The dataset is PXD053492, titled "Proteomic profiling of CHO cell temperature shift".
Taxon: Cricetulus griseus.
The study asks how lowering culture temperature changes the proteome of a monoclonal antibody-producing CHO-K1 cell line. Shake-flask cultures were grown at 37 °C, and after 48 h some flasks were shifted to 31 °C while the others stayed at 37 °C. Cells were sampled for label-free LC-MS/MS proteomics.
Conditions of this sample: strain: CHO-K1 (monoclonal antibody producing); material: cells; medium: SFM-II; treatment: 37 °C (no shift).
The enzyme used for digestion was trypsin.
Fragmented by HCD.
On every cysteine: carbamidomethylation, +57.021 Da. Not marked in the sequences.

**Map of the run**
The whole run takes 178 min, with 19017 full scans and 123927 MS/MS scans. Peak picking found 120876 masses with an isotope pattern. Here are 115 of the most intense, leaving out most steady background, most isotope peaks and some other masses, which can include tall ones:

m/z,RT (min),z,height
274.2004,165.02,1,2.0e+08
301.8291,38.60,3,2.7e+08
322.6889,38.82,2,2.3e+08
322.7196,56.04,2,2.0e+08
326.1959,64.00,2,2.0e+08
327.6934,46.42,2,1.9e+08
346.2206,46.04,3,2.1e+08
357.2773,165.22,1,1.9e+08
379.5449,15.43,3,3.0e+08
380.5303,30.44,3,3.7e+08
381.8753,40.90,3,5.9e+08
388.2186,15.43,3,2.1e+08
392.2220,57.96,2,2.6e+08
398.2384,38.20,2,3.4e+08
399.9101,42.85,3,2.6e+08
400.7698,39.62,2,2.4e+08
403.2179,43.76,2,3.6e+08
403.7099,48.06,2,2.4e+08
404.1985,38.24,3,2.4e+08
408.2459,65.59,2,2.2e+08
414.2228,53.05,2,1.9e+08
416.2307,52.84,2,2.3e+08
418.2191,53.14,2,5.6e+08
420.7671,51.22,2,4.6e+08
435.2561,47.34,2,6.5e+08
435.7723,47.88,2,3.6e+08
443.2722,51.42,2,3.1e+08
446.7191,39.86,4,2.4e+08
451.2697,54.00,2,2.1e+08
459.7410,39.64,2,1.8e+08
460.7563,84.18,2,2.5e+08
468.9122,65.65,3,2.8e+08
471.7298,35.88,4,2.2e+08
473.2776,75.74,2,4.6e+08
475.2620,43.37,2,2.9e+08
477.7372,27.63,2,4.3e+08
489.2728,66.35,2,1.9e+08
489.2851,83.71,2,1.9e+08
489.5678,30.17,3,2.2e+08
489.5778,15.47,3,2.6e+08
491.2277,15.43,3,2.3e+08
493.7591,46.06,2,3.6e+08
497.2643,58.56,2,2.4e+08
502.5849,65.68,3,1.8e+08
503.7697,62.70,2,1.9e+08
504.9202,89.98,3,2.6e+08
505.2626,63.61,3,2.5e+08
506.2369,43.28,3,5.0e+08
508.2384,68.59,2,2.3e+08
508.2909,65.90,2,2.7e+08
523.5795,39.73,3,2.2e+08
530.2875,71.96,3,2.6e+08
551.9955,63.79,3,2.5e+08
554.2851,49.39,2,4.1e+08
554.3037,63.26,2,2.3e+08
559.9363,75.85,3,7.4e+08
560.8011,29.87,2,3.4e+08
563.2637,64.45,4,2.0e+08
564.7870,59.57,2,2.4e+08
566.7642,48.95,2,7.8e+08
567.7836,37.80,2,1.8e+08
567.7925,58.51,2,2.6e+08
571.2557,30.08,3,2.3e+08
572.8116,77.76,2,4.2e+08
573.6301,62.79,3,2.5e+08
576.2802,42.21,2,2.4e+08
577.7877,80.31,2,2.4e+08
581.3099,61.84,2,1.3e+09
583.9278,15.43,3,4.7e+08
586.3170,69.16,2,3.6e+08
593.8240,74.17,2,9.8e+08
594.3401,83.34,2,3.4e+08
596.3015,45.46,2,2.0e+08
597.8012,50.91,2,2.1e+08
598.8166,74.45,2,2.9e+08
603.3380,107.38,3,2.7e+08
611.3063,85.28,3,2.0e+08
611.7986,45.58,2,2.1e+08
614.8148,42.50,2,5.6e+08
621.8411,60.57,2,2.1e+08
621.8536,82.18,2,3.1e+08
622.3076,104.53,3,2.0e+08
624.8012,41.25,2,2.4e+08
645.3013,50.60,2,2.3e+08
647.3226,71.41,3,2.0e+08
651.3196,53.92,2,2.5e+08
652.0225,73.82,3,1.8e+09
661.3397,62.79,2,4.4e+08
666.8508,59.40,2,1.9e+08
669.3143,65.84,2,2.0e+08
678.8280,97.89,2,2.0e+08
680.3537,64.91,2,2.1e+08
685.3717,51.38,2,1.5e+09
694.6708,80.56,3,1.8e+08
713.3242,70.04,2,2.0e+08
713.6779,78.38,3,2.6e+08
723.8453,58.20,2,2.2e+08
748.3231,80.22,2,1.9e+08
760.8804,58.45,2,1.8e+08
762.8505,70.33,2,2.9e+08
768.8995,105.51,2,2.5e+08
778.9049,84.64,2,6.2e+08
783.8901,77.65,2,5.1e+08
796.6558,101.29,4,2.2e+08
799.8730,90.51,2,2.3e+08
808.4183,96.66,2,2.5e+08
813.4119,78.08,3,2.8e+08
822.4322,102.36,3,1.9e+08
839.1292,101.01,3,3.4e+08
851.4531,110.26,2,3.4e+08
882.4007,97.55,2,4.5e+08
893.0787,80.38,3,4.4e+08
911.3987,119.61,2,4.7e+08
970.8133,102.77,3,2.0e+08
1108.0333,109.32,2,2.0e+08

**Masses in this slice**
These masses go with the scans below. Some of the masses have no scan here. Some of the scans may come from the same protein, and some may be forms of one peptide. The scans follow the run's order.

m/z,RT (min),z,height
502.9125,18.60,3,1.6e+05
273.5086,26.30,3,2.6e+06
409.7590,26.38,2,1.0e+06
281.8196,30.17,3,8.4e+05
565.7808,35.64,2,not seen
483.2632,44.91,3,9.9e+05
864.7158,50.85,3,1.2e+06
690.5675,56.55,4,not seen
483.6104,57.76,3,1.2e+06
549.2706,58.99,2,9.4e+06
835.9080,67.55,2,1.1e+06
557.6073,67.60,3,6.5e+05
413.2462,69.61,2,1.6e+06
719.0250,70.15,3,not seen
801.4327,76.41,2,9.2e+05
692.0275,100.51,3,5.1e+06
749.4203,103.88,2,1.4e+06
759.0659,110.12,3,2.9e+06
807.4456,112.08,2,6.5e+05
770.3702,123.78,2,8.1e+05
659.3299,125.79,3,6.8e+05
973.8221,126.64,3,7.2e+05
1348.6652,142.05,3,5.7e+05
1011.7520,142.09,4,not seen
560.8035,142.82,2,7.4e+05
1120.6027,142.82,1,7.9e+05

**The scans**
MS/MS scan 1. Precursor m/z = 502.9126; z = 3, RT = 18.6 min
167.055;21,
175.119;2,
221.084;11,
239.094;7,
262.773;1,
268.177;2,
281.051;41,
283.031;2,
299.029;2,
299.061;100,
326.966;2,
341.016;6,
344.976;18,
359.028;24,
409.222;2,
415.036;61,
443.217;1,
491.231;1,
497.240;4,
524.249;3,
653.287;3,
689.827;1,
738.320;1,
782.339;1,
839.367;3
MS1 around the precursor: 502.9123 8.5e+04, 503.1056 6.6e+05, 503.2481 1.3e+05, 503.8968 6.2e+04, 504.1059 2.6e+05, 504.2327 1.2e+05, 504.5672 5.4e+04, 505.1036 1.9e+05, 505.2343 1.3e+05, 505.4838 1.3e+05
Interpretation: KRPQGTGEEDSFR (90%)
Protein: Poly [ADP-ribose] polymerase (Parp3, G3H896)
Assignments:
| m/z | ion |
|---|---|
| 497.240 | precursor-17^3+ |
| 653.287 | y5 |
| 839.367 | y7 |
| 524.249 | y4 |
| 409.222 | y3 |
| 175.119 | y1 |
| 268.177 | b2-17 |
| 689.827 | y12^2+ |
| 782.339 | y6 |

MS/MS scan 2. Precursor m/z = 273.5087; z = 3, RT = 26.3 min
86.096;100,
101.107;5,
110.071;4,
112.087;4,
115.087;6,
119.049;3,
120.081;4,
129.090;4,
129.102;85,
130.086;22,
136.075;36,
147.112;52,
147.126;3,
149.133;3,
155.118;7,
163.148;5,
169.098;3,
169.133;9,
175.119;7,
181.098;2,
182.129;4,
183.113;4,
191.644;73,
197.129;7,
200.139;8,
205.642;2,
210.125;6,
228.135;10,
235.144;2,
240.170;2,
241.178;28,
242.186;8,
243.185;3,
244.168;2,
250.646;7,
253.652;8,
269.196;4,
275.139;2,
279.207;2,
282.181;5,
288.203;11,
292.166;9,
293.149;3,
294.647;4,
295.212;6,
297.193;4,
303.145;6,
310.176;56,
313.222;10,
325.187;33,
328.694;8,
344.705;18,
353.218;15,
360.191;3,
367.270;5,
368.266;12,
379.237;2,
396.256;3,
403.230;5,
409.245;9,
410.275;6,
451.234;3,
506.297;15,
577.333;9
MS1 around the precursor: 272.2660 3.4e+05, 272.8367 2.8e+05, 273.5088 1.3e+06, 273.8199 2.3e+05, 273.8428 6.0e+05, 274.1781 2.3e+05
Interpretation: IKAPVYK (99%)
Protein: Phenylalanine--tRNA ligase beta subunit (Farsb, G3IBQ9)
Assignments:
| m/z | ion |
|---|---|
| 86.096 | immonium L/I |
| 129.102 | y1-18 |
| 310.176 | y2 |
| 147.112 | y1 |
| 136.075 | immonium Y |
| 130.086 | y1-17 |
| 344.705 | y6-17^2+ |
| 506.297 | y4 |
| 353.218 | y6^2+ |
| 313.222 | b3 |
| 577.333 | y5 |
| 292.166 | y2-18 |
| 409.245 | y3 |
| 242.186 | b2 |
| 253.652 | y4^2+ |
| 200.139 | int. KA |
| 197.129 | b4-17^2+ |
| 295.212 | b3-18 |
| 410.275 | b4 |
| 101.107 | immonium K |
| 297.193 | int. KAP |
| 293.149 | y2-17 |
| 360.191 | int. PVY |
| 169.098 | int. AP |
| 205.642 | b4^2+ |

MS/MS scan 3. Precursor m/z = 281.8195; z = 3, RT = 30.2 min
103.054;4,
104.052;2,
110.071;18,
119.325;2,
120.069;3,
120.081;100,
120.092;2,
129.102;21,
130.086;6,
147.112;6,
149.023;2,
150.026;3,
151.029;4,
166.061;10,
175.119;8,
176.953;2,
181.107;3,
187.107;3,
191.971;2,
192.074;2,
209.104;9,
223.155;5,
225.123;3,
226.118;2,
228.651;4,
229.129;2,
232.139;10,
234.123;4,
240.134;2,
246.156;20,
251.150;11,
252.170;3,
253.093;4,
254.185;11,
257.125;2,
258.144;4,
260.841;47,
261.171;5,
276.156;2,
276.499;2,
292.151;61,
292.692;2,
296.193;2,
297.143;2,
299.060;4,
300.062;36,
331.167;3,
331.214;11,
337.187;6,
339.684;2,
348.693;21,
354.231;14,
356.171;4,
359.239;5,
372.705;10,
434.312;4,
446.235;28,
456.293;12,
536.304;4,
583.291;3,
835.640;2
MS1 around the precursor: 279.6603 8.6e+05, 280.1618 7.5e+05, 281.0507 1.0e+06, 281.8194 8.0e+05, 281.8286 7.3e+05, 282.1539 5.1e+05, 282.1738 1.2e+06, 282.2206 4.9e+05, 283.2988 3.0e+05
Interpretation: FLHDVGR (99%)
Protein: tRNA-dihydrouridine(47) synthase [NAD(P)(+)] (Dus3l, A0A9J7FZ33)
Assignments:
| m/z | ion |
|---|---|
| 120.081 | immonium F |
| 292.151 | y5^2+ |
| 446.235 | y4 |
| 348.693 | y6^2+ |
| 110.071 | immonium H |
| 251.150 | int. LH |
| 331.214 | y3 |
| 232.139 | y2 |
| 175.119 | y1 |
| 223.155 | int. LH-28 |
| 253.093 | int. HD |
| 583.291 | y5 |
| 339.684 | y6-18^2+ |
| 257.125 | b4^2+ |

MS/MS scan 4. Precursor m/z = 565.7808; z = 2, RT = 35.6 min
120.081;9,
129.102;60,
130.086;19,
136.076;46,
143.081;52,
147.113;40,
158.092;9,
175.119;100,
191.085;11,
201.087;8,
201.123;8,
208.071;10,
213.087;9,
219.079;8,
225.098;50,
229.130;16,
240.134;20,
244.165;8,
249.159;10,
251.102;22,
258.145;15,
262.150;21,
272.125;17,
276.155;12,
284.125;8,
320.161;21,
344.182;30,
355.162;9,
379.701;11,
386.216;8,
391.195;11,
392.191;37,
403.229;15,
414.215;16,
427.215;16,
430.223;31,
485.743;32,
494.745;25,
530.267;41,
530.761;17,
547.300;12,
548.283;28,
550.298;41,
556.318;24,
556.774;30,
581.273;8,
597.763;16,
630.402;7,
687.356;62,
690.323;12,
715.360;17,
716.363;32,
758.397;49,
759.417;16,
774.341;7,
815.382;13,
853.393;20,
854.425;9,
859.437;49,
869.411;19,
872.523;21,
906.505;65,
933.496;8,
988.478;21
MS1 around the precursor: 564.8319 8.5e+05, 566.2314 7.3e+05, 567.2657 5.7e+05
Interpretation: AAETAHFIDR (99%)
Protein: Apoptosis-associated speck-like protein containing a CARD (LOC100757158, A0A061IB78)
Assignments:
| m/z | ion |
|---|---|
| 175.119 | y1 |
| 687.356 | y5 |
| 143.081 | b2 |
| 758.397 | y6 |
| 859.437 | y7 |
| 530.267 | y9^2+ |
| 550.298 | y4 |
| 485.743 | y8-18^2+ |
| 430.223 | y7^2+ |
| 344.182 | y5^2+ |
| 556.774 | precursor-18^2+ |
| 494.745 | y8^2+ |
| 988.478 | y8 |
| 272.125 | b3 |
| 403.229 | y3 |
| 379.701 | y6^2+ |
| 355.162 | b4-18 |
| 120.081 | immonium F |
| 158.092 | y1-17 |
| 201.087 | int. AE |
| 581.273 | b6 |

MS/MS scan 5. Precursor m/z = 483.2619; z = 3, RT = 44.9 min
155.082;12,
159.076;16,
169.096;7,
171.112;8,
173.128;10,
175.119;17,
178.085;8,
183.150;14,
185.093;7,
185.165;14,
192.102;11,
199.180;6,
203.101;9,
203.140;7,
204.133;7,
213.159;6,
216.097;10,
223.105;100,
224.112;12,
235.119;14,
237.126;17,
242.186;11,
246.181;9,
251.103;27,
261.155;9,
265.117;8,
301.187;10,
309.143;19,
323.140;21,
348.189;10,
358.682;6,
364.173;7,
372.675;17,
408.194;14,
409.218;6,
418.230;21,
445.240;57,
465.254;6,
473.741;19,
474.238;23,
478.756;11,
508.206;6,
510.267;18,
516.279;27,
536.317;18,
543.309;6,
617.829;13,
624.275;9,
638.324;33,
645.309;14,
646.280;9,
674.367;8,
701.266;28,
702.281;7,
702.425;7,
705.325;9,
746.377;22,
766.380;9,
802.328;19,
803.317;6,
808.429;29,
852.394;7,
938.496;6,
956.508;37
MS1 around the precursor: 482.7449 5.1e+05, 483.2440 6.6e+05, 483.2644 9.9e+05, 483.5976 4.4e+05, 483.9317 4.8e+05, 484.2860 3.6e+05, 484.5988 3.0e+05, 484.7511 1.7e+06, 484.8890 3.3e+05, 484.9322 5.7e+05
Interpretation: SYLKPITEAPSNK (99%)
Protein: DENN domain-containing protein 4C isoform X3 (Dennd4c, A0A9J7FFS4)
Assignments:
| m/z | ion |
|---|---|
| 223.105 | a2 |
| 445.240 | y4 |
| 956.508 | y9 |
| 516.279 | y5 |
| 251.103 | b2 |
| 746.377 | y7 |
| 478.756 | y9^2+ |
| 348.189 | y3 |
| 261.155 | y2 |
| 702.425 | b6 |
| 938.496 | y9-18 |

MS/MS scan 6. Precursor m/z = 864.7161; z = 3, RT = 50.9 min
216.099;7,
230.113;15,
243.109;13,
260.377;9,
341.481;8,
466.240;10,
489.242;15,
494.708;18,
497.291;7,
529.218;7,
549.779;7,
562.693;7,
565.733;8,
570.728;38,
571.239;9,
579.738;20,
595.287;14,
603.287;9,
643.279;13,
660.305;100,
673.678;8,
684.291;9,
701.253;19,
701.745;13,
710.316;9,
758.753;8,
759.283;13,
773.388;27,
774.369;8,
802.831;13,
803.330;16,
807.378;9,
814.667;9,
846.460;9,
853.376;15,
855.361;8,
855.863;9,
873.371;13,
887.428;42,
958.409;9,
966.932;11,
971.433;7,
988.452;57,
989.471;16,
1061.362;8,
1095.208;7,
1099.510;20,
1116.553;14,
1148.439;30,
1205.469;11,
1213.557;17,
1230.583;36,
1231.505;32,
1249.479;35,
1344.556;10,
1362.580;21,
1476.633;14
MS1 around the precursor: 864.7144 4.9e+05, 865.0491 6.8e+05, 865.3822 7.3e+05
Interpretation: TQVHEDYDCTLNQTNIGNNNNK (99%)
Protein: Poly [ADP-ribose] polymerase (Parp3, G3H896)
Assignments:
| m/z | ion |
|---|---|
| 660.305 | y6 |
| 887.428 | y8 |
| 1230.583 | y11 |
| 1249.479 | b10 |
| 1148.439 | b9 |
| 773.388 | y7 |
| 1362.580 | b11 |
| 1099.510 | y10-17 |
| 494.708 | b8^2+ |
| 1213.557 | y11-17 |
| 803.330 | b13^2+ isotope |
| 853.376 | b14^2+ |
| 230.113 | b2 |
| 489.242 | y4 |
| 1116.553 | y10 |
| 595.287 | b5 |
| 1476.633 | b12 |
| 643.279 | y6-17 |
| 873.371 | b7 |
| 243.109 | int. NQ |
| 802.831 | b13^2+ |
| 966.932 | b16^2+ |
| 466.240 | b4 |
| 1344.556 | b11-18 |
| 710.316 | b6 |
| 603.287 | y5 |
| 958.409 | b16-17^2+ |
| 855.361 | b7-18 |
| 216.099 | int. TN |

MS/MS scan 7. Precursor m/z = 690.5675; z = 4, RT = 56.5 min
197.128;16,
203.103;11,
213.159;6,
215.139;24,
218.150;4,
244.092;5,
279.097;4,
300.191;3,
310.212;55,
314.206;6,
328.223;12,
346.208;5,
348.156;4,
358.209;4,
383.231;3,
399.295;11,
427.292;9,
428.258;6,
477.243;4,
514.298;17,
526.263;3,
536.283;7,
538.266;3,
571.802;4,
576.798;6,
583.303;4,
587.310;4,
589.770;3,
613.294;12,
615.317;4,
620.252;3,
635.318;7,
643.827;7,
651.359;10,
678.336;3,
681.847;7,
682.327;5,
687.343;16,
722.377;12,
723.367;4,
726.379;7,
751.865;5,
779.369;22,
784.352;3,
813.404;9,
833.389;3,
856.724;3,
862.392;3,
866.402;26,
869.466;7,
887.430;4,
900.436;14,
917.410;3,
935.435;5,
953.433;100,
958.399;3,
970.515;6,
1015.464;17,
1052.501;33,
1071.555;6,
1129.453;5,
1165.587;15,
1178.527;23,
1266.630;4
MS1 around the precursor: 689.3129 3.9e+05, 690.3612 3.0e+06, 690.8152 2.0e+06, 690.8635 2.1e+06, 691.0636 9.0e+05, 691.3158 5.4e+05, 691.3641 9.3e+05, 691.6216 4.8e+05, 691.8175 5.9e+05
Interpretation: SSSMELHGEGNQESGSATTFAHPLER (90%)
Protein: DENN domain-containing protein 4C isoform X3 (Dennd4c, A0A9J7FFS4)
Assignments:
| m/z | ion |
|---|---|
| 514.298 | y4 |
| 687.343 | y13^2+ |
| 651.359 | y5 |
| 869.466 | y7 |
| 643.827 | y12^2+ |
| 536.283 | y9^2+ |
| 635.318 | y12-17^2+ |
| 970.515 | y8 |
| 1071.555 | y9 |
| 244.092 | b3-18 |
| 751.865 | y14^2+ |
| 1129.453 | b11 |
| 571.802 | y10^2+ |
| 615.317 | y11^2+ |
| 477.243 | y8-17^2+ |
| 862.392 | b25^3+ |
| 678.336 | y13-18^2+ |
| 958.399 | b9 |
| 833.389 | y23^3+ |
| 620.252 | b12-18^2+ |
Likely interfering peptide: ITLVSSGSGTMGAAK [z=2] - b2 215.139, y2 218.150, b3 328.223, y4 346.208, b4 427.292, y9 779.369, y10 866.402, y11 953.433, y12 1052.501, y13 1165.587, y14 1266.630

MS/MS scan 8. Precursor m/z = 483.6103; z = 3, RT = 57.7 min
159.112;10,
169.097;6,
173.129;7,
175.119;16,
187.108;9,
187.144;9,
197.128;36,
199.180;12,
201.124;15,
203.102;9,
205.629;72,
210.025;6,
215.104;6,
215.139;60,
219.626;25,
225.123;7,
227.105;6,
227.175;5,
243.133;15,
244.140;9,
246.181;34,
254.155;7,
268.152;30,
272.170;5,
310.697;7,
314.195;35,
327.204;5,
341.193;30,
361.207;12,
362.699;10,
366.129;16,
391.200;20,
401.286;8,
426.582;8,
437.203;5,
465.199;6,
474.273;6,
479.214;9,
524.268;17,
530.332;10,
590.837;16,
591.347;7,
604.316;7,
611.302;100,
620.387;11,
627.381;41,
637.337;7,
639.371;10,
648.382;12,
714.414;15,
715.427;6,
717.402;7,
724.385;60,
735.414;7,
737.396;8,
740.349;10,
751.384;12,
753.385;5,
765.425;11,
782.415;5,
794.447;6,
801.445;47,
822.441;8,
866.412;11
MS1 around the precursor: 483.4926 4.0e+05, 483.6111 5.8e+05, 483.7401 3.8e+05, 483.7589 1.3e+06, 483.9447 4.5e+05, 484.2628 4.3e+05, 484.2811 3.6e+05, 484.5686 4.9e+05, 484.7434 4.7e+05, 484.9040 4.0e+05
Interpretation: SRPPPISSPEILR (99%)
Protein: Poly [ADP-ribose] polymerase (Parp3, G3H896)
Assignments:
| m/z | ion |
|---|---|
| 611.302 | int. PISSPE |
| 801.445 | y7 |
| 627.381 | y5 |
| 314.195 | y5^2+ |
| 341.193 | b3 |
| 268.152 | b5^2+ |
| 219.626 | b4^2+ |
| 175.119 | y1 |
| 714.414 | y6 |
| 648.382 | b6 |
| 620.387 | a6 |
| 530.332 | y4 |
| 244.140 | b2 |
| 822.441 | b8 |
| 401.286 | y3 |
| 717.402 | b7-18 |
| 735.414 | b7 |
| 794.447 | a8 |

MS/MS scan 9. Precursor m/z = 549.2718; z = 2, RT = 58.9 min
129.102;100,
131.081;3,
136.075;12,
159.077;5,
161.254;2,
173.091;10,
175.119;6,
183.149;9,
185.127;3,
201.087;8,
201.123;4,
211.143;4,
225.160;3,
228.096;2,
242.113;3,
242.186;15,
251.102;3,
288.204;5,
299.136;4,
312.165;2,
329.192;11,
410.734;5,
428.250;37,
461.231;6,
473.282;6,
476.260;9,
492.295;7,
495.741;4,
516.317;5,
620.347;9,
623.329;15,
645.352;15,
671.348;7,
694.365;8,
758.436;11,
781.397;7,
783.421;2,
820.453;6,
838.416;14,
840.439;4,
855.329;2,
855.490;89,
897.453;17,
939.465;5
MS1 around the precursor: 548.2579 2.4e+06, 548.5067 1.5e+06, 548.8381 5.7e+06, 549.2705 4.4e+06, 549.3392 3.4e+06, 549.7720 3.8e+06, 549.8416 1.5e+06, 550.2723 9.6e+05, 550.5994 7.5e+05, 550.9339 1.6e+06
Interpretation: ASTGSAFFPGR (99%)
Protein: Phenylalanine--tRNA ligase beta subunit (Farsb, G3IBQ9)
Assignments:
| m/z | ion |
|---|---|
| 623.329 | y5 |
| 838.416 | y8 |
| 329.192 | y3 |
| 476.260 | y4 |
| 694.365 | y6 |
| 781.397 | y7 |
| 461.231 | y9-18^2+ |
| 175.119 | y1 |
| 159.077 | b2 |
| 939.465 | y9 |
| 299.136 | b4-18 |
| 131.081 | a2 |
| 242.113 | b3-18 |
| 312.165 | y5^2+ |

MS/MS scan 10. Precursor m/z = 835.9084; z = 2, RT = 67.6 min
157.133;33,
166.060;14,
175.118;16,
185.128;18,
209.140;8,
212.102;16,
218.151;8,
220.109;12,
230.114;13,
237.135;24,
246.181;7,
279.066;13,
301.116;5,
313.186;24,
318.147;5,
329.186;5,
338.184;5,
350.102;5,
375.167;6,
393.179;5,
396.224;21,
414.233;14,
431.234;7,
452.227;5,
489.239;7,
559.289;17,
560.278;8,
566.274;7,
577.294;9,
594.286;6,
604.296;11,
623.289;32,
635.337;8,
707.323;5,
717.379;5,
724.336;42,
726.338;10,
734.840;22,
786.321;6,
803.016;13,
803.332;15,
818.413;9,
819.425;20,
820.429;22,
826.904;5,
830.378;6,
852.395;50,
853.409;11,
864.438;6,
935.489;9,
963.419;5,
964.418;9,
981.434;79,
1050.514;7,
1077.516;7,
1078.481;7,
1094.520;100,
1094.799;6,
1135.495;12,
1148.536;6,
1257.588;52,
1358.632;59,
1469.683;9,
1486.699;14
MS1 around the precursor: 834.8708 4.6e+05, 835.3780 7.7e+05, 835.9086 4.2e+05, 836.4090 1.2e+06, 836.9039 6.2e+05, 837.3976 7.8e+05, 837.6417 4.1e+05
Interpretation: AIQTYLEQTGNNYR (99%)
Protein: Poly [ADP-ribose] polymerase (Parp3, G3H896)
Assignments:
| m/z | ion |
|---|---|
| 1094.520 | y9 |
| 981.434 | y8 |
| 1358.632 | y11 |
| 1257.588 | y10 |
| 852.395 | y7 |
| 724.336 | y6 |
| 157.133 | a2 |
| 623.289 | y5 |
| 313.186 | b3 |
| 734.840 | y12-18^2+ |
| 396.224 | b4-18 |
| 819.425 | b7 |
| 185.128 | b2 |
| 559.289 | b5-18 |
| 175.118 | y1 |
| 212.102 | int. QT-18 |
| 1486.699 | y12 |
| 414.233 | b4 |
| 230.114 | int. QT |
| 964.418 | y8-17 |
| 1469.683 | y12-17 |
| 577.294 | b5 |
| 560.278 | b5-17 |
| 566.274 | y4 |
| 375.167 | int. QTY-18 |
| 338.184 | y2 |
| 963.419 | y8-18 |
| 393.179 | int. QTY |
| 452.227 | y3 |
| 826.904 | precursor-18^2+ |

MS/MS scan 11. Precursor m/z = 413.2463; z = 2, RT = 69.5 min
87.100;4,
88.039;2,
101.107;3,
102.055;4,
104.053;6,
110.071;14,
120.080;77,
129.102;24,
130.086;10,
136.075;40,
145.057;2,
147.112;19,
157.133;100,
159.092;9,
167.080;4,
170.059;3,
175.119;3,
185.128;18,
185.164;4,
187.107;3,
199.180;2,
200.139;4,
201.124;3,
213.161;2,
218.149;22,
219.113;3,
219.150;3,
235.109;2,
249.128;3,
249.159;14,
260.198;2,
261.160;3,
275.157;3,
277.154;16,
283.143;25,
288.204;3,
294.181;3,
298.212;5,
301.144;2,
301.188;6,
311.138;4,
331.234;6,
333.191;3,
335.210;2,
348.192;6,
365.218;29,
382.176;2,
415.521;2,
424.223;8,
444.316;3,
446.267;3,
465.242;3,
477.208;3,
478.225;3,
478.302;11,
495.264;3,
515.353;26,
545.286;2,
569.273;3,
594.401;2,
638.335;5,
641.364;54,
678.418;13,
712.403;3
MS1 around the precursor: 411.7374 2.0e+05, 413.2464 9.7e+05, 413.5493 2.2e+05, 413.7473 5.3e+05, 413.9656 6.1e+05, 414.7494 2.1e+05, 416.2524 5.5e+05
Interpretation: FYALLAK (99%)
Protein: DENN domain-containing protein 4C isoform X3 (Dennd4c, A0A9J7FFS4)
Assignments:
| m/z | ion |
|---|---|
| 120.080 | immonium F |
| 136.075 | immonium Y |
| 515.353 | y5 |
| 283.143 | a2 |
| 129.102 | y1-18 |
| 218.149 | y2 |
| 147.112 | y1 |
| 678.418 | y6 |
| 130.086 | y1-17 |
| 348.192 | int. YAL |
| 331.234 | y3 |
| 298.212 | int. ALL |
| 311.138 | b2 |
| 200.139 | y2-18 |
| 495.264 | b4 |
| 201.124 | y2-17 |
| 444.316 | y4 |
| 101.107 | immonium K |
| 382.176 | b3 |

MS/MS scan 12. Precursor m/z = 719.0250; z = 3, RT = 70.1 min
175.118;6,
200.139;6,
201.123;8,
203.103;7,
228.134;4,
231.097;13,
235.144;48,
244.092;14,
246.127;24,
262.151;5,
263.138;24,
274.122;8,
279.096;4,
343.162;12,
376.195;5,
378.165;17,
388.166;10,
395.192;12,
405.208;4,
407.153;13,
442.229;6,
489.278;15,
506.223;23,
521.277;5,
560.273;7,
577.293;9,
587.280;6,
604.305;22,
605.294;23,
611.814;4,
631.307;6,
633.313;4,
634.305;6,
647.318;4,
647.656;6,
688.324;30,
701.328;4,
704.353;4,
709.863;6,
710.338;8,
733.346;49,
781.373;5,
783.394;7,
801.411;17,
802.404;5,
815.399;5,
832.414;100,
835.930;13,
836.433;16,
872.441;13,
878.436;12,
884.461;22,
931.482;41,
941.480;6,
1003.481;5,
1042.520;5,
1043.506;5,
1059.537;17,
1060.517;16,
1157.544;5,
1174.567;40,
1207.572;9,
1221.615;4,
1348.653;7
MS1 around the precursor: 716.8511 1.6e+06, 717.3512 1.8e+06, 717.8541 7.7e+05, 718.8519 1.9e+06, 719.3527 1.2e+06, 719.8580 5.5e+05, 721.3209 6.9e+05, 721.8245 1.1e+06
Interpretation: CLNPPPKPEPFPFGQSSQK (90%)
Protein: GRAM domain-containing protein 3 (I79_003936, G3H1B1)
Assignments:
| m/z | ion |
|---|---|
| 246.127 | a2 |
| 884.461 | y16^2+ |
| 836.433 | y15^2+ isotope |
| 835.930 | y15^2+ |
| 878.436 | y8 |
| 388.166 | b3 |
| 577.293 | y5 |
| 274.122 | b2 |
| 560.273 | y5-17 |
| 1348.653 | y12 |
| 941.480 | y17^2+ |

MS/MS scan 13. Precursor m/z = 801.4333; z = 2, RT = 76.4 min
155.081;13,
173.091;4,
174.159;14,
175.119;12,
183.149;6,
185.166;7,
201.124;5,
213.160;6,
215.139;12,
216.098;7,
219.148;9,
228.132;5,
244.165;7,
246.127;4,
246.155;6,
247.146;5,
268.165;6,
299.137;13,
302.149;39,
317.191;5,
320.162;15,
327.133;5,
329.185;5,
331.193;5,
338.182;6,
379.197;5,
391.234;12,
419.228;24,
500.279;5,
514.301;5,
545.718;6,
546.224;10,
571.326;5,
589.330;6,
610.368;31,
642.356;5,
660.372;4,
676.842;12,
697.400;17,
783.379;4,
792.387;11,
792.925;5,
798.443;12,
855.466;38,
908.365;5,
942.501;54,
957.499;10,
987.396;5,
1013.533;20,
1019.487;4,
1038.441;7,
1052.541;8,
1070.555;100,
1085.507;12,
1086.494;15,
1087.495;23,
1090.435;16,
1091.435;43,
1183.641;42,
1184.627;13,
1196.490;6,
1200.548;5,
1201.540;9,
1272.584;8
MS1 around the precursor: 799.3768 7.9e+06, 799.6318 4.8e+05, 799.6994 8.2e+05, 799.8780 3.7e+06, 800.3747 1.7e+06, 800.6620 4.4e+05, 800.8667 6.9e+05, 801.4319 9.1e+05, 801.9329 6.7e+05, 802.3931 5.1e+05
Interpretation: ATFVLGASGTSPPVAAR (99%)
Protein: 3-hydroxy-3-methylglutaryl-coenzyme A reductase (HMGCR, P00347)
Assignments:
| m/z | ion |
|---|---|
| 1070.555 | y12 |
| 942.501 | y10 |
| 1183.641 | y13 |
| 302.149 | b3-18 |
| 855.466 | y9 |
| 610.368 | y6 |
| 419.228 | b4 |
| 1013.533 | y11 |
| 697.400 | y7 |
| 320.162 | b3 |
| 155.081 | b2-18 |
| 391.234 | a4 |
| 798.443 | y8 |
| 175.119 | y1 |
| 1052.541 | y12-18 |
| 216.098 | int. GAS |
| 185.166 | int. VL-28 |
| 589.330 | b6 |
| 246.155 | y2 |
| 213.160 | int. VL |
| 268.165 | int. PVA |
| 514.301 | b5-18 |
| 642.356 | b7-18 |
| 571.326 | b6-18 |
| 317.191 | y3 |
| 792.925 | precursor-17^2+ |
| 660.372 | b7 |
| 173.091 | b2 |

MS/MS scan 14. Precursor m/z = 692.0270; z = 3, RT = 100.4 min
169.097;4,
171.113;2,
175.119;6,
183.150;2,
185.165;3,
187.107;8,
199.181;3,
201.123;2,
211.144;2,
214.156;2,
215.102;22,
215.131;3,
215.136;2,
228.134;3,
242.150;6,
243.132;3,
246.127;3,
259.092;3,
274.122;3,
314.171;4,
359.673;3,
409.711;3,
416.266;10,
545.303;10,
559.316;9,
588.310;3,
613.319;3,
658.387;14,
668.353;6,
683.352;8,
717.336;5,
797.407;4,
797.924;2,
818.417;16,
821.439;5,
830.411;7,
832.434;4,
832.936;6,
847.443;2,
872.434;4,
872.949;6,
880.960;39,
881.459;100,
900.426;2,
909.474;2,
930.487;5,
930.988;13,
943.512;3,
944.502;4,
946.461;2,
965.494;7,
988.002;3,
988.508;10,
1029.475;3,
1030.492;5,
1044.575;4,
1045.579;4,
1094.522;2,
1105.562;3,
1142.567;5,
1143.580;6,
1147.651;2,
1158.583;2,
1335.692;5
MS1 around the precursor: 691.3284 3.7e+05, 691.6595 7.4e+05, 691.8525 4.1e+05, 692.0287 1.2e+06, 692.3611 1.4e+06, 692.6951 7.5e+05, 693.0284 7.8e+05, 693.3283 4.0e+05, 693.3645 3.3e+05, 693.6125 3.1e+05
Interpretation: VDVPANRYDLLCLEGLAR (99%)
Protein: Phenylalanine--tRNA ligase beta subunit (Farsb, G3IBQ9)
Assignments:
| m/z | ion |
|---|---|
| 880.960 | y15^2+ |
| 215.102 | b2 |
| 818.417 | y7 |
| 658.387 | y6 |
| 545.303 | y5 |
| 416.266 | y4 |
| 187.107 | a2 |
| 175.119 | y1 |
| 242.150 | int. GLA |
| 832.936 | y14^2+ isotope |
| 1143.580 | b10 |
| 1030.492 | b9 |
| 717.336 | int. PANRYD |
| 930.487 | y16^2+ |
| 832.434 | y14^2+ |
| 1045.579 | y9 isotope |
| 872.434 | y15-17^2+ |
| 314.171 | b3 |
| 1044.575 | y9 |
| 409.711 | y7^2+ |
| 988.002 | y17^2+ |

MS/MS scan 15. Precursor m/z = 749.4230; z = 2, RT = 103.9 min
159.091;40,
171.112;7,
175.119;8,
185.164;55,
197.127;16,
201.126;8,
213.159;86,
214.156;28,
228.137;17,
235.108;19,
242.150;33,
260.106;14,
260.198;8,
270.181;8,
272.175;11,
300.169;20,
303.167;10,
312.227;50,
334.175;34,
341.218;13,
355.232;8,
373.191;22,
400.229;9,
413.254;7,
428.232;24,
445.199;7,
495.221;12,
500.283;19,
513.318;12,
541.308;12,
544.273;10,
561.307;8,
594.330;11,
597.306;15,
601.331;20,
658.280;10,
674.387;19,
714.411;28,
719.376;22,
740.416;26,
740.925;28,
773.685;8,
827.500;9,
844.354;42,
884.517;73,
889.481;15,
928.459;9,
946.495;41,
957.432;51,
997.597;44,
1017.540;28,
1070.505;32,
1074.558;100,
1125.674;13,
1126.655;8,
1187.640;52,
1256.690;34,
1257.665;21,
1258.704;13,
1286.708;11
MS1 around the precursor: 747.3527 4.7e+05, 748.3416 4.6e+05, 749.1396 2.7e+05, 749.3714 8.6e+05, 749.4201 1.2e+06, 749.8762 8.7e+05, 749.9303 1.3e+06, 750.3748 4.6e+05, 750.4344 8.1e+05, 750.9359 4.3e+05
Interpretation: QLMQLGLLTPVER (99%)
Protein: DENN domain-containing protein 4C isoform X3 (Dennd4c, A0A9J7FFS4)
Assignments:
| m/z | ion |
|---|---|
| 884.517 | y8 |
| 997.597 | y9 |
| 242.150 | b2 |
| 214.156 | a2 |
| 714.411 | y6 |
| 740.416 | precursor-18^2+ |
| 373.191 | b3 |
| 601.331 | y5 |
| 500.283 | y4 |
| 597.306 | b5-17 |
| 1125.674 | y10 |
| 827.500 | y7 |
| 175.119 | y1 |

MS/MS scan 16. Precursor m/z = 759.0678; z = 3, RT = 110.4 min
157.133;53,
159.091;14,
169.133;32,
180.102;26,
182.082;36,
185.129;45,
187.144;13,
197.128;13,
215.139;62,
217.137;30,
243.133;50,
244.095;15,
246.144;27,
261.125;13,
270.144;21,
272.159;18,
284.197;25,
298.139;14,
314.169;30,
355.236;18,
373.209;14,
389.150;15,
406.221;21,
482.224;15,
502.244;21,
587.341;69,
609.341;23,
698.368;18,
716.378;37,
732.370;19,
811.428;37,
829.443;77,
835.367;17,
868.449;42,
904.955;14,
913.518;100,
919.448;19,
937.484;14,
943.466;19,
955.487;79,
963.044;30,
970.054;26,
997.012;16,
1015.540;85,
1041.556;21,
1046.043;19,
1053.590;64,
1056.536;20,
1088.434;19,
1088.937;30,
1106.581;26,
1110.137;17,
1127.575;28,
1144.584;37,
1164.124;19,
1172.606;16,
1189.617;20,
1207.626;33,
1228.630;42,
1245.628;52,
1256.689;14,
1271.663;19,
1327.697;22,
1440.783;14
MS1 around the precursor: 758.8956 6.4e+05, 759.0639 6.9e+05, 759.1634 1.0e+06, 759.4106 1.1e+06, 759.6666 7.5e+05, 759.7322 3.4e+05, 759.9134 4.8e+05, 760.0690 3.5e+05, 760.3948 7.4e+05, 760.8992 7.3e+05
Interpretation: ALVAIGTHDLDTLSGPFTFTAK (90%)
Protein: Phenylalanine--tRNA ligase beta subunit (Farsb, G3IBQ9)
Assignments:
| m/z | ion |
|---|---|
| 955.487 | y9 |
| 157.133 | a2 |
| 185.129 | b2 |
| 868.449 | y8 |
| 811.428 | y7 |
| 1207.626 | b12 |
| 1106.581 | b11 |
| 284.197 | b3 |
| 406.221 | y7^2+ |
| 1189.617 | b12-18 |
| 1046.043 | y20^2+ |
| 355.236 | b4 |
| 272.159 | int. IGT |
| 937.484 | y9-18 |

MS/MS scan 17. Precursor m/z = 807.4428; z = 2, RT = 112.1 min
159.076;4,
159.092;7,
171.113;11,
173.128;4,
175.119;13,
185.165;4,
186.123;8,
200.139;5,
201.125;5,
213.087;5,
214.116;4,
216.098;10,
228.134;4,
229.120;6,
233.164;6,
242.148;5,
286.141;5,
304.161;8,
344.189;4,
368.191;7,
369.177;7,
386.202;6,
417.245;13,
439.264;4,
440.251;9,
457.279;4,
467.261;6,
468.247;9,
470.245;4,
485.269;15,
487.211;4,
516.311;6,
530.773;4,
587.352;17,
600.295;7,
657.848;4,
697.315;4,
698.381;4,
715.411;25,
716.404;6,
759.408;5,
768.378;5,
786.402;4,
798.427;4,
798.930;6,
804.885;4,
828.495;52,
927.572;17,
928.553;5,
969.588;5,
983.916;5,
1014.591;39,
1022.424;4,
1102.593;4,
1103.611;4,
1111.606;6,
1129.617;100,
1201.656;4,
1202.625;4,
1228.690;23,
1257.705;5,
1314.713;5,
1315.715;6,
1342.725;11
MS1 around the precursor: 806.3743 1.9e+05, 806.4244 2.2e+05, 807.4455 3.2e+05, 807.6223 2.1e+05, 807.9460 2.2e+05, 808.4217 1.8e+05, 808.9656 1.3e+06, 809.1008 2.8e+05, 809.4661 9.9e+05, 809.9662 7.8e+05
Interpretation: LGTNVDSVLQAVIER (99%)
Protein: Translation factor Guf1 (Guf1, A0A061IQ83)
Assignments:
| m/z | ion |
|---|---|
| 1129.617 | y10 |
| 828.495 | y7 |
| 1014.591 | y9 |
| 715.411 | y6 |
| 1228.690 | y11 |
| 927.572 | y8 |
| 587.352 | y5 |
| 485.269 | b5 |
| 175.119 | y1 |
| 417.245 | y3 |
| 1342.725 | y12 |
| 171.113 | b2 |
| 216.098 | int. TN |
| 468.247 | b5-17 |
| 186.123 | int. NV-28 |
| 304.161 | y2 |
| 368.191 | b4-18 |
| 600.295 | b6 |
| 369.177 | b4-17 |
| 516.311 | y4 |
| 386.202 | b4 |
| 798.930 | precursor-17^2+ |
| 1111.606 | y10-18 |
| 467.261 | b5-18 |
| 768.378 | b8-18 |
| 242.148 | int. LQ |
| 159.076 | int. GT |
| 457.279 | a5 |
| 698.381 | y6-17 |
| 798.427 | precursor-18^2+ |
| 786.402 | b8 |
| 214.116 | int. NV |

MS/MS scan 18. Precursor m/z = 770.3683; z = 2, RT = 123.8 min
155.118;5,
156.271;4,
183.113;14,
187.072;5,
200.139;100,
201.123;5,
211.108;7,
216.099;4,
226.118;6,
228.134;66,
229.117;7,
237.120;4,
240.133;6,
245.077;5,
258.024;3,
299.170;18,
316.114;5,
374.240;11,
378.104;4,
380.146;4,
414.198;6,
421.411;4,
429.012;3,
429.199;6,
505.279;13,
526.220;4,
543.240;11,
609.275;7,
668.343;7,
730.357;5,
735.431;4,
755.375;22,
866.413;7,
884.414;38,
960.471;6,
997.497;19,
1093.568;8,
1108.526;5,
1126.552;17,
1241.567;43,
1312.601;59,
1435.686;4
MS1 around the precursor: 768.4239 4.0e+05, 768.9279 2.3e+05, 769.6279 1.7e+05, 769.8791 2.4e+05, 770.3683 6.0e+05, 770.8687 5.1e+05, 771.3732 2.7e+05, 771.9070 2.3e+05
Interpretation: NLADEIESYMNLK (99%)
Protein: DENN domain-containing protein 4C isoform X3 (Dennd4c, A0A9J7FFS4)
Assignments:
| m/z | ion |
|---|---|
| 200.139 | a2 |
| 228.134 | b2 |
| 1312.601 | y11 |
| 1241.567 | y10 |
| 884.414 | y7 |
| 755.375 | y6 |
| 997.497 | y8 |
| 299.170 | b3 |
| 1126.552 | y9 |
| 505.279 | y4 |
| 374.240 | y3 |
| 543.240 | b5 |
| 668.343 | y5 |
| 211.108 | b2-17 |
| 866.413 | y7-18 |
| 414.198 | b4 |
| 429.199 | int. LADE |
| 316.114 | int. ADE |
| 245.077 | int. DE |
| 187.072 | int. AD |
| 1108.526 | y9-18 |
| 380.146 | int. ESY |
| 526.220 | b5-17 |

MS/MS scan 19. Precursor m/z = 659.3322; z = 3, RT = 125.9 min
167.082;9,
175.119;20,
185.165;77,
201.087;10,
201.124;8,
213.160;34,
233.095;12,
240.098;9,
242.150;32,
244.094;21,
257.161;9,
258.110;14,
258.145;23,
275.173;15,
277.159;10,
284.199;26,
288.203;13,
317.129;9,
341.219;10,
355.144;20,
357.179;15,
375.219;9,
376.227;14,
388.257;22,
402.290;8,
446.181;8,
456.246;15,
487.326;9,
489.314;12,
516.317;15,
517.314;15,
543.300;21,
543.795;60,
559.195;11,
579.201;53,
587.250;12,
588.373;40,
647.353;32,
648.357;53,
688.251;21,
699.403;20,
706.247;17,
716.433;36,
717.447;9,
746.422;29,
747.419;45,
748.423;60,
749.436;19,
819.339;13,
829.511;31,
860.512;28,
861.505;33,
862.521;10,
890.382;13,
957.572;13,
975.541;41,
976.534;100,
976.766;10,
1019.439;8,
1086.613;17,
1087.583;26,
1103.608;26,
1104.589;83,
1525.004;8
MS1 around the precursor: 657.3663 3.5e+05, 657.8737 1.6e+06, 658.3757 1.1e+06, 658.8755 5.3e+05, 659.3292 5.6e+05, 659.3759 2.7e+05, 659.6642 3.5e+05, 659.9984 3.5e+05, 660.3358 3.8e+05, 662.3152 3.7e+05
Interpretation: EMGMQELAEQLQTVIQK (99%)
Protein: Apoptosis-associated speck-like protein containing a CARD (LOC100757158, A0A061IB78)
Assignments:
| m/z | ion |
|---|---|
| 588.373 | y5 |
| 716.433 | y6 |
| 829.511 | y7 |
| 258.145 | y2-17 |
| 388.257 | y3 |
| 688.251 | b6-18 |
| 699.403 | y6-17 |
| 706.247 | b6 |
| 1086.613 | y9 |
| 275.173 | y2 |
| 957.572 | y8 |
| 819.339 | b7 |
| 890.382 | b8 |
| 233.095 | a2 |
| 559.195 | b5-18 |
| 341.219 | int. VIQ |
| 317.129 | int. GMQ |
| 257.161 | y2-18 |
| 487.326 | y4 |

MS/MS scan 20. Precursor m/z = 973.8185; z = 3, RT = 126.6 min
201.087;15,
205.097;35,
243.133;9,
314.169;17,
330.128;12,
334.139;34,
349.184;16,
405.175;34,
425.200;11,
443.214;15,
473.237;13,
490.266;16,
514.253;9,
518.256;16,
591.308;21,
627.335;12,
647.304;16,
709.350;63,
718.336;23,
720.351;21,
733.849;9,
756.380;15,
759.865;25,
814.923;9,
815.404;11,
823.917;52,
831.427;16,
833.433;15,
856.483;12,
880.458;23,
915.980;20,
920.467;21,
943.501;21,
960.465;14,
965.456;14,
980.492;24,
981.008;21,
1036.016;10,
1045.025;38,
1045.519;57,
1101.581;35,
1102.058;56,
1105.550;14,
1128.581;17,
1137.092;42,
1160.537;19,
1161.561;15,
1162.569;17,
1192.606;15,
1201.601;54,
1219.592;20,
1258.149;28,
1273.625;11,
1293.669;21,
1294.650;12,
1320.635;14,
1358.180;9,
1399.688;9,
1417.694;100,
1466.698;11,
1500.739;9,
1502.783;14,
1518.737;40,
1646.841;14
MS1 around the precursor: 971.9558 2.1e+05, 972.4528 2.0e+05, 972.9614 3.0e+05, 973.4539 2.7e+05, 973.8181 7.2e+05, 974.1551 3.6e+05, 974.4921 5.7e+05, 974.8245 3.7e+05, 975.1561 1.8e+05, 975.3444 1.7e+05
Interpretation: GFEALEALEEAIKTPTGGGQSLEELSSR (99%)
Protein: Poly [ADP-ribose] polymerase (Parp3, G3H896)
Assignments:
| m/z | ion |
|---|---|
| 1417.694 | y14 |
| 709.350 | y14^2+ |
| 1045.519 | y20^2+ isotope |
| 1201.601 | y23^2+ |
| 823.917 | y16^2+ |
| 1137.092 | y22^2+ |
| 1518.737 | y15 |
| 1045.025 | y20^2+ |
| 1101.581 | y21^2+ |
| 205.097 | b2 |
| 405.175 | b4 |
| 334.139 | b3 |
| 1258.149 | y24^2+ |
| 759.865 | y15^2+ |
| 980.492 | y19^2+ |
| 718.336 | b7 |
| 880.458 | y17^2+ |
| 1293.669 | y25^2+ |
| 720.351 | y6 |
| 920.467 | y8 |
| 591.308 | y5 |
| 1219.592 | y12 |
| 915.980 | y18^2+ |
| 1160.537 | b11 |
| 1162.569 | y11 |
| 314.169 | int. EAL |
| 1128.581 | y22-17^2+ |
| 518.256 | b5 |
| 490.266 | a5 |
| 831.427 | b8 |
| 349.184 | y3 |
| 647.304 | b6 |
| 1192.606 | y23-18^2+ |
| 833.433 | y7 |
| 201.087 | int. EA |
| 443.214 | int. EALE |
| 1105.550 | y10 |
| 1646.841 | y16 |
| 1502.783 | b14 |
| 1320.635 | y13 |
| 960.465 | b9 |
| 330.128 | int. EEA |
| 1273.625 | b12 |
| 815.404 | y16-17^2+ |
| 1036.016 | y20-18^2+ |
| 1500.739 | y15-18 |
| 1358.180 | y26^2+ |
| 814.923 | y16-18^2+ |
| 243.133 | int. LE |
| 1399.688 | y14-18 |

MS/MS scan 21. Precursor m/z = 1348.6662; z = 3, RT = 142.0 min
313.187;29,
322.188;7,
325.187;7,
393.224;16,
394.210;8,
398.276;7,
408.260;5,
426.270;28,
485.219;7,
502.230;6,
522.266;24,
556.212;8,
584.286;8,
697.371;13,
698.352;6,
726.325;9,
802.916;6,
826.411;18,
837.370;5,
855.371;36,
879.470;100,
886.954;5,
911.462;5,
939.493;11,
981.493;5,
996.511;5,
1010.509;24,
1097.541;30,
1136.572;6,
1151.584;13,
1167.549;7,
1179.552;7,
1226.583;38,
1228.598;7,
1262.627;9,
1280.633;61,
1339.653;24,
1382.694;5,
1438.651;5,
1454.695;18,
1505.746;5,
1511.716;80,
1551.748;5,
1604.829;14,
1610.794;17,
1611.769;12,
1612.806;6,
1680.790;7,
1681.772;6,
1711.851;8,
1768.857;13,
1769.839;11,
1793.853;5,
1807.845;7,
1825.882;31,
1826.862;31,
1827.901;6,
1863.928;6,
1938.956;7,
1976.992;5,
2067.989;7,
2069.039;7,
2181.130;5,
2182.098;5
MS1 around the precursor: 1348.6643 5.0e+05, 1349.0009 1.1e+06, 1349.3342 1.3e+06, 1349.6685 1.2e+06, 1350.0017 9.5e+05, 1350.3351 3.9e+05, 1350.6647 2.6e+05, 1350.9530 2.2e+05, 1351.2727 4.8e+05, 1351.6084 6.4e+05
Interpretation: QALIPVDEDGLEPQVCVIELGGTVGDIESMPFIEAFR (99%)
Protein: CTP synthase (Ctps1, A0A9J7F9Z8)
Assignments:
| m/z | ion |
|---|---|
| 879.470 | y7 |
| 1511.716 | y13 |
| 1280.633 | b12 |
| 1226.583 | y10 |
| 1825.882 | y17 |
| 1097.541 | y9 |
| 313.187 | b3 |
| 426.270 | b4 |
| 522.266 | y4 |
| 1339.653 | y11 |
| 1010.509 | y8 |
| 1454.695 | y12 |
| 1610.794 | y14 |
| 393.224 | y3 |
| 1604.829 | b15 |
| 1151.584 | b11 |
| 697.371 | int. PQVCVI |
| 1768.857 | y16 |
| 1262.627 | b12-18 |
| 584.286 | int. PQVCV |
| 1711.851 | y15 |
| 485.219 | int. PQVC |
| 325.187 | int. PQV |
| 322.188 | y2 |
| 1938.956 | y18 |
| 398.276 | a4 |
| 1807.845 | y17-18 |
| 2067.989 | y19 |
| 1863.928 | b17 |
| 502.230 | int. CVIE |
| 408.260 | b4-18 |
| 1505.746 | b14 |
| 1976.992 | b18 |
| 1382.694 | y25^2+ |
| 981.493 | b9 |

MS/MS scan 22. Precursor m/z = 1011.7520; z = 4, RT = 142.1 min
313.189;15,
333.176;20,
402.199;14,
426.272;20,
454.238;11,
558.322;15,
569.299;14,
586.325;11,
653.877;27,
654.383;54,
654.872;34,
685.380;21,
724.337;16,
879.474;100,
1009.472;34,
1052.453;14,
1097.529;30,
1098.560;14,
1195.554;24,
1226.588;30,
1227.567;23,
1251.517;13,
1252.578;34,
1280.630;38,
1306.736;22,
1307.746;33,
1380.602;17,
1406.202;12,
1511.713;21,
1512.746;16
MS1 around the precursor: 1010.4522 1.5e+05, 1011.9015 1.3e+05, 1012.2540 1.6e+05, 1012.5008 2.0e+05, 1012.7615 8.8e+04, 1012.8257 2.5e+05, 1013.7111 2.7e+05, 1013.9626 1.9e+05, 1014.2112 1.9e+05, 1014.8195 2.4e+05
The same neutral mass as scan 21, at another charge and at about the same time. Recurring here: scan 21's b3, b4, b12, y7, y9, y10 and y13.
Interpretation: QALIPVDEDGLEPQVCVIELGGTVGDIESMPFIEAFR (60%); alternatively anything else (40%)
Protein: CTP synthase (Ctps1, A0A9J7F9Z8), if the peptide is right
Assignments:
| m/z | ion |
|---|---|
| 879.474 | y7 |
| 1280.630 | b12 |
| 1097.529 | y9 |
| 1226.588 | y10 |
| 1511.713 | y13 |
| 426.272 | b4 |
| 313.189 | b3 |

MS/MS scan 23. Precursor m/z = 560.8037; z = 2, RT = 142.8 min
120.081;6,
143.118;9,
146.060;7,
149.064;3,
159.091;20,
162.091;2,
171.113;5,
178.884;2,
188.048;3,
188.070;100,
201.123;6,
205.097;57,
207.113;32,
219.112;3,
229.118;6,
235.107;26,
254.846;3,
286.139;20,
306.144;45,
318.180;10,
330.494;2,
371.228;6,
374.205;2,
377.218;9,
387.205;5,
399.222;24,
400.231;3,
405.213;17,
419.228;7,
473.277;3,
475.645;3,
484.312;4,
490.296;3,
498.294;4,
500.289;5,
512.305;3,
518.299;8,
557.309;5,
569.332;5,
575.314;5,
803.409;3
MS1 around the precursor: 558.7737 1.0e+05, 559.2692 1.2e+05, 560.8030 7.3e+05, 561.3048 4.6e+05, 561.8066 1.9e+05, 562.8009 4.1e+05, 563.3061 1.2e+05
Interpretation: AVDFGLSILW (95%)
Protein: Secretory carrier-associated membrane protein (A0A8C2LK13)
Assignments:
| m/z | ion |
|---|---|
| 205.097 | y1 |
| 159.091 | immonium W |
| 286.139 | b3 |
| 405.213 | int. FGLS |
| 318.180 | y2 |
| 143.118 | a2 |
| 518.299 | y4 |
| 120.081 | immonium F |
| 371.228 | int. GLSI |
| 171.113 | b2 |
| 500.289 | y4-18 |

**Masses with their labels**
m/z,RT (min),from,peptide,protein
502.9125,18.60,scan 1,KRPQGTGEEDSFR,Parp3
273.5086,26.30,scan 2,IKAPVYK,Farsb
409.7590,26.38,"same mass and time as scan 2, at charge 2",IKAPVYK,Farsb
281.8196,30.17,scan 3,FLHDVGR,Dus3l
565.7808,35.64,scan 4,AAETAHFIDR,Apoptosis-associated speck-like protein containing a CARD (A0A061IB78)
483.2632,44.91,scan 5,SYLKPITEAPSNK,Dennd4c
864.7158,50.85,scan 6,TQVHEDYDCTLNQTNIGNNNNK,Parp3
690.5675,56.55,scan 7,SSSMELHGEGNQESGSATTFAHPLER,Dennd4c
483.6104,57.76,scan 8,SRPPPISSPEILR,Parp3
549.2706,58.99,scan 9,ASTGSAFFPGR,Farsb
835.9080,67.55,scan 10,AIQTYLEQTGNNYR,Parp3
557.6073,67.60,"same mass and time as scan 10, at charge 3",AIQTYLEQTGNNYR,Parp3
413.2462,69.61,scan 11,FYALLAK,Dennd4c
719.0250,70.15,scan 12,CLNPPPKPEPFPFGQSSQK,GRAM domain-containing protein 3 (G3H1B1)
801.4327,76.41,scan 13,ATFVLGASGTSPPVAAR,HMGCR
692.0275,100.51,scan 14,VDVPANRYDLLCLEGLAR,Farsb
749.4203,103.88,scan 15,QLMQLGLLTPVER,Dennd4c
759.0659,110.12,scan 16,ALVAIGTHDLDTLSGPFTFTAK,Farsb
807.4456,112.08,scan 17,LGTNVDSVLQAVIER,Guf1
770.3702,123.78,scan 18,NLADEIESYMNLK,Dennd4c
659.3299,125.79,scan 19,EMGMQELAEQLQTVIQK,Apoptosis-associated speck-like protein containing a CARD (A0A061IB78)
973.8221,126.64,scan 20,GFEALEALEEAIKTPTGGGQSLEELSSR,Parp3
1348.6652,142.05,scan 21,QALIPVDEDGLEPQVCVIELGGTVGDIESMPFIEAFR,Ctps1
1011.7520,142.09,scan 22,QALIPVDEDGLEPQVCVIELGGTVGDIESMPFIEAFR (uncertain),"Ctps1, if the peptide is right"
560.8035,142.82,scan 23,AVDFGLSILW,Secretory carrier-associated membrane protein (A0A8C2LK13)
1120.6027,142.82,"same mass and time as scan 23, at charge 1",AVDFGLSILW,Secretory carrier-associated membrane protein (A0A8C2LK13)

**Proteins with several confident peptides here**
- Scans 1, 6, 8, 10 and 20: 5 peptides of Poly [ADP-ribose] polymerase (Parp3, G3H896). These scans cover residues 16-28, 58-79, 223-250, 262-274 and 332-345 of its 527 residues.
- Scans 2, 9, 14 and 16: 4 peptides of Phenylalanine--tRNA ligase beta subunit (Farsb, G3IBQ9). These scans cover residues 65-82, 91-97, 155-176 and 537-547 of its 589 residues.
- Scans 4 and 19: 2 peptides of Apoptosis-associated speck-like protein containing a CARD (LOC100757158, A0A061IB78). These scans cover residues 73-89 and 105-114 of its 192 residues.
- Scans 5, 7, 11, 15 and 18: 5 peptides of DENN domain-containing protein 4C isoform X3 (Dennd4c, A0A9J7FFS4). These scans cover residues 287-299, 578-590, 614-620, 1282-1294 and 1301-1326 of its 1960 residues.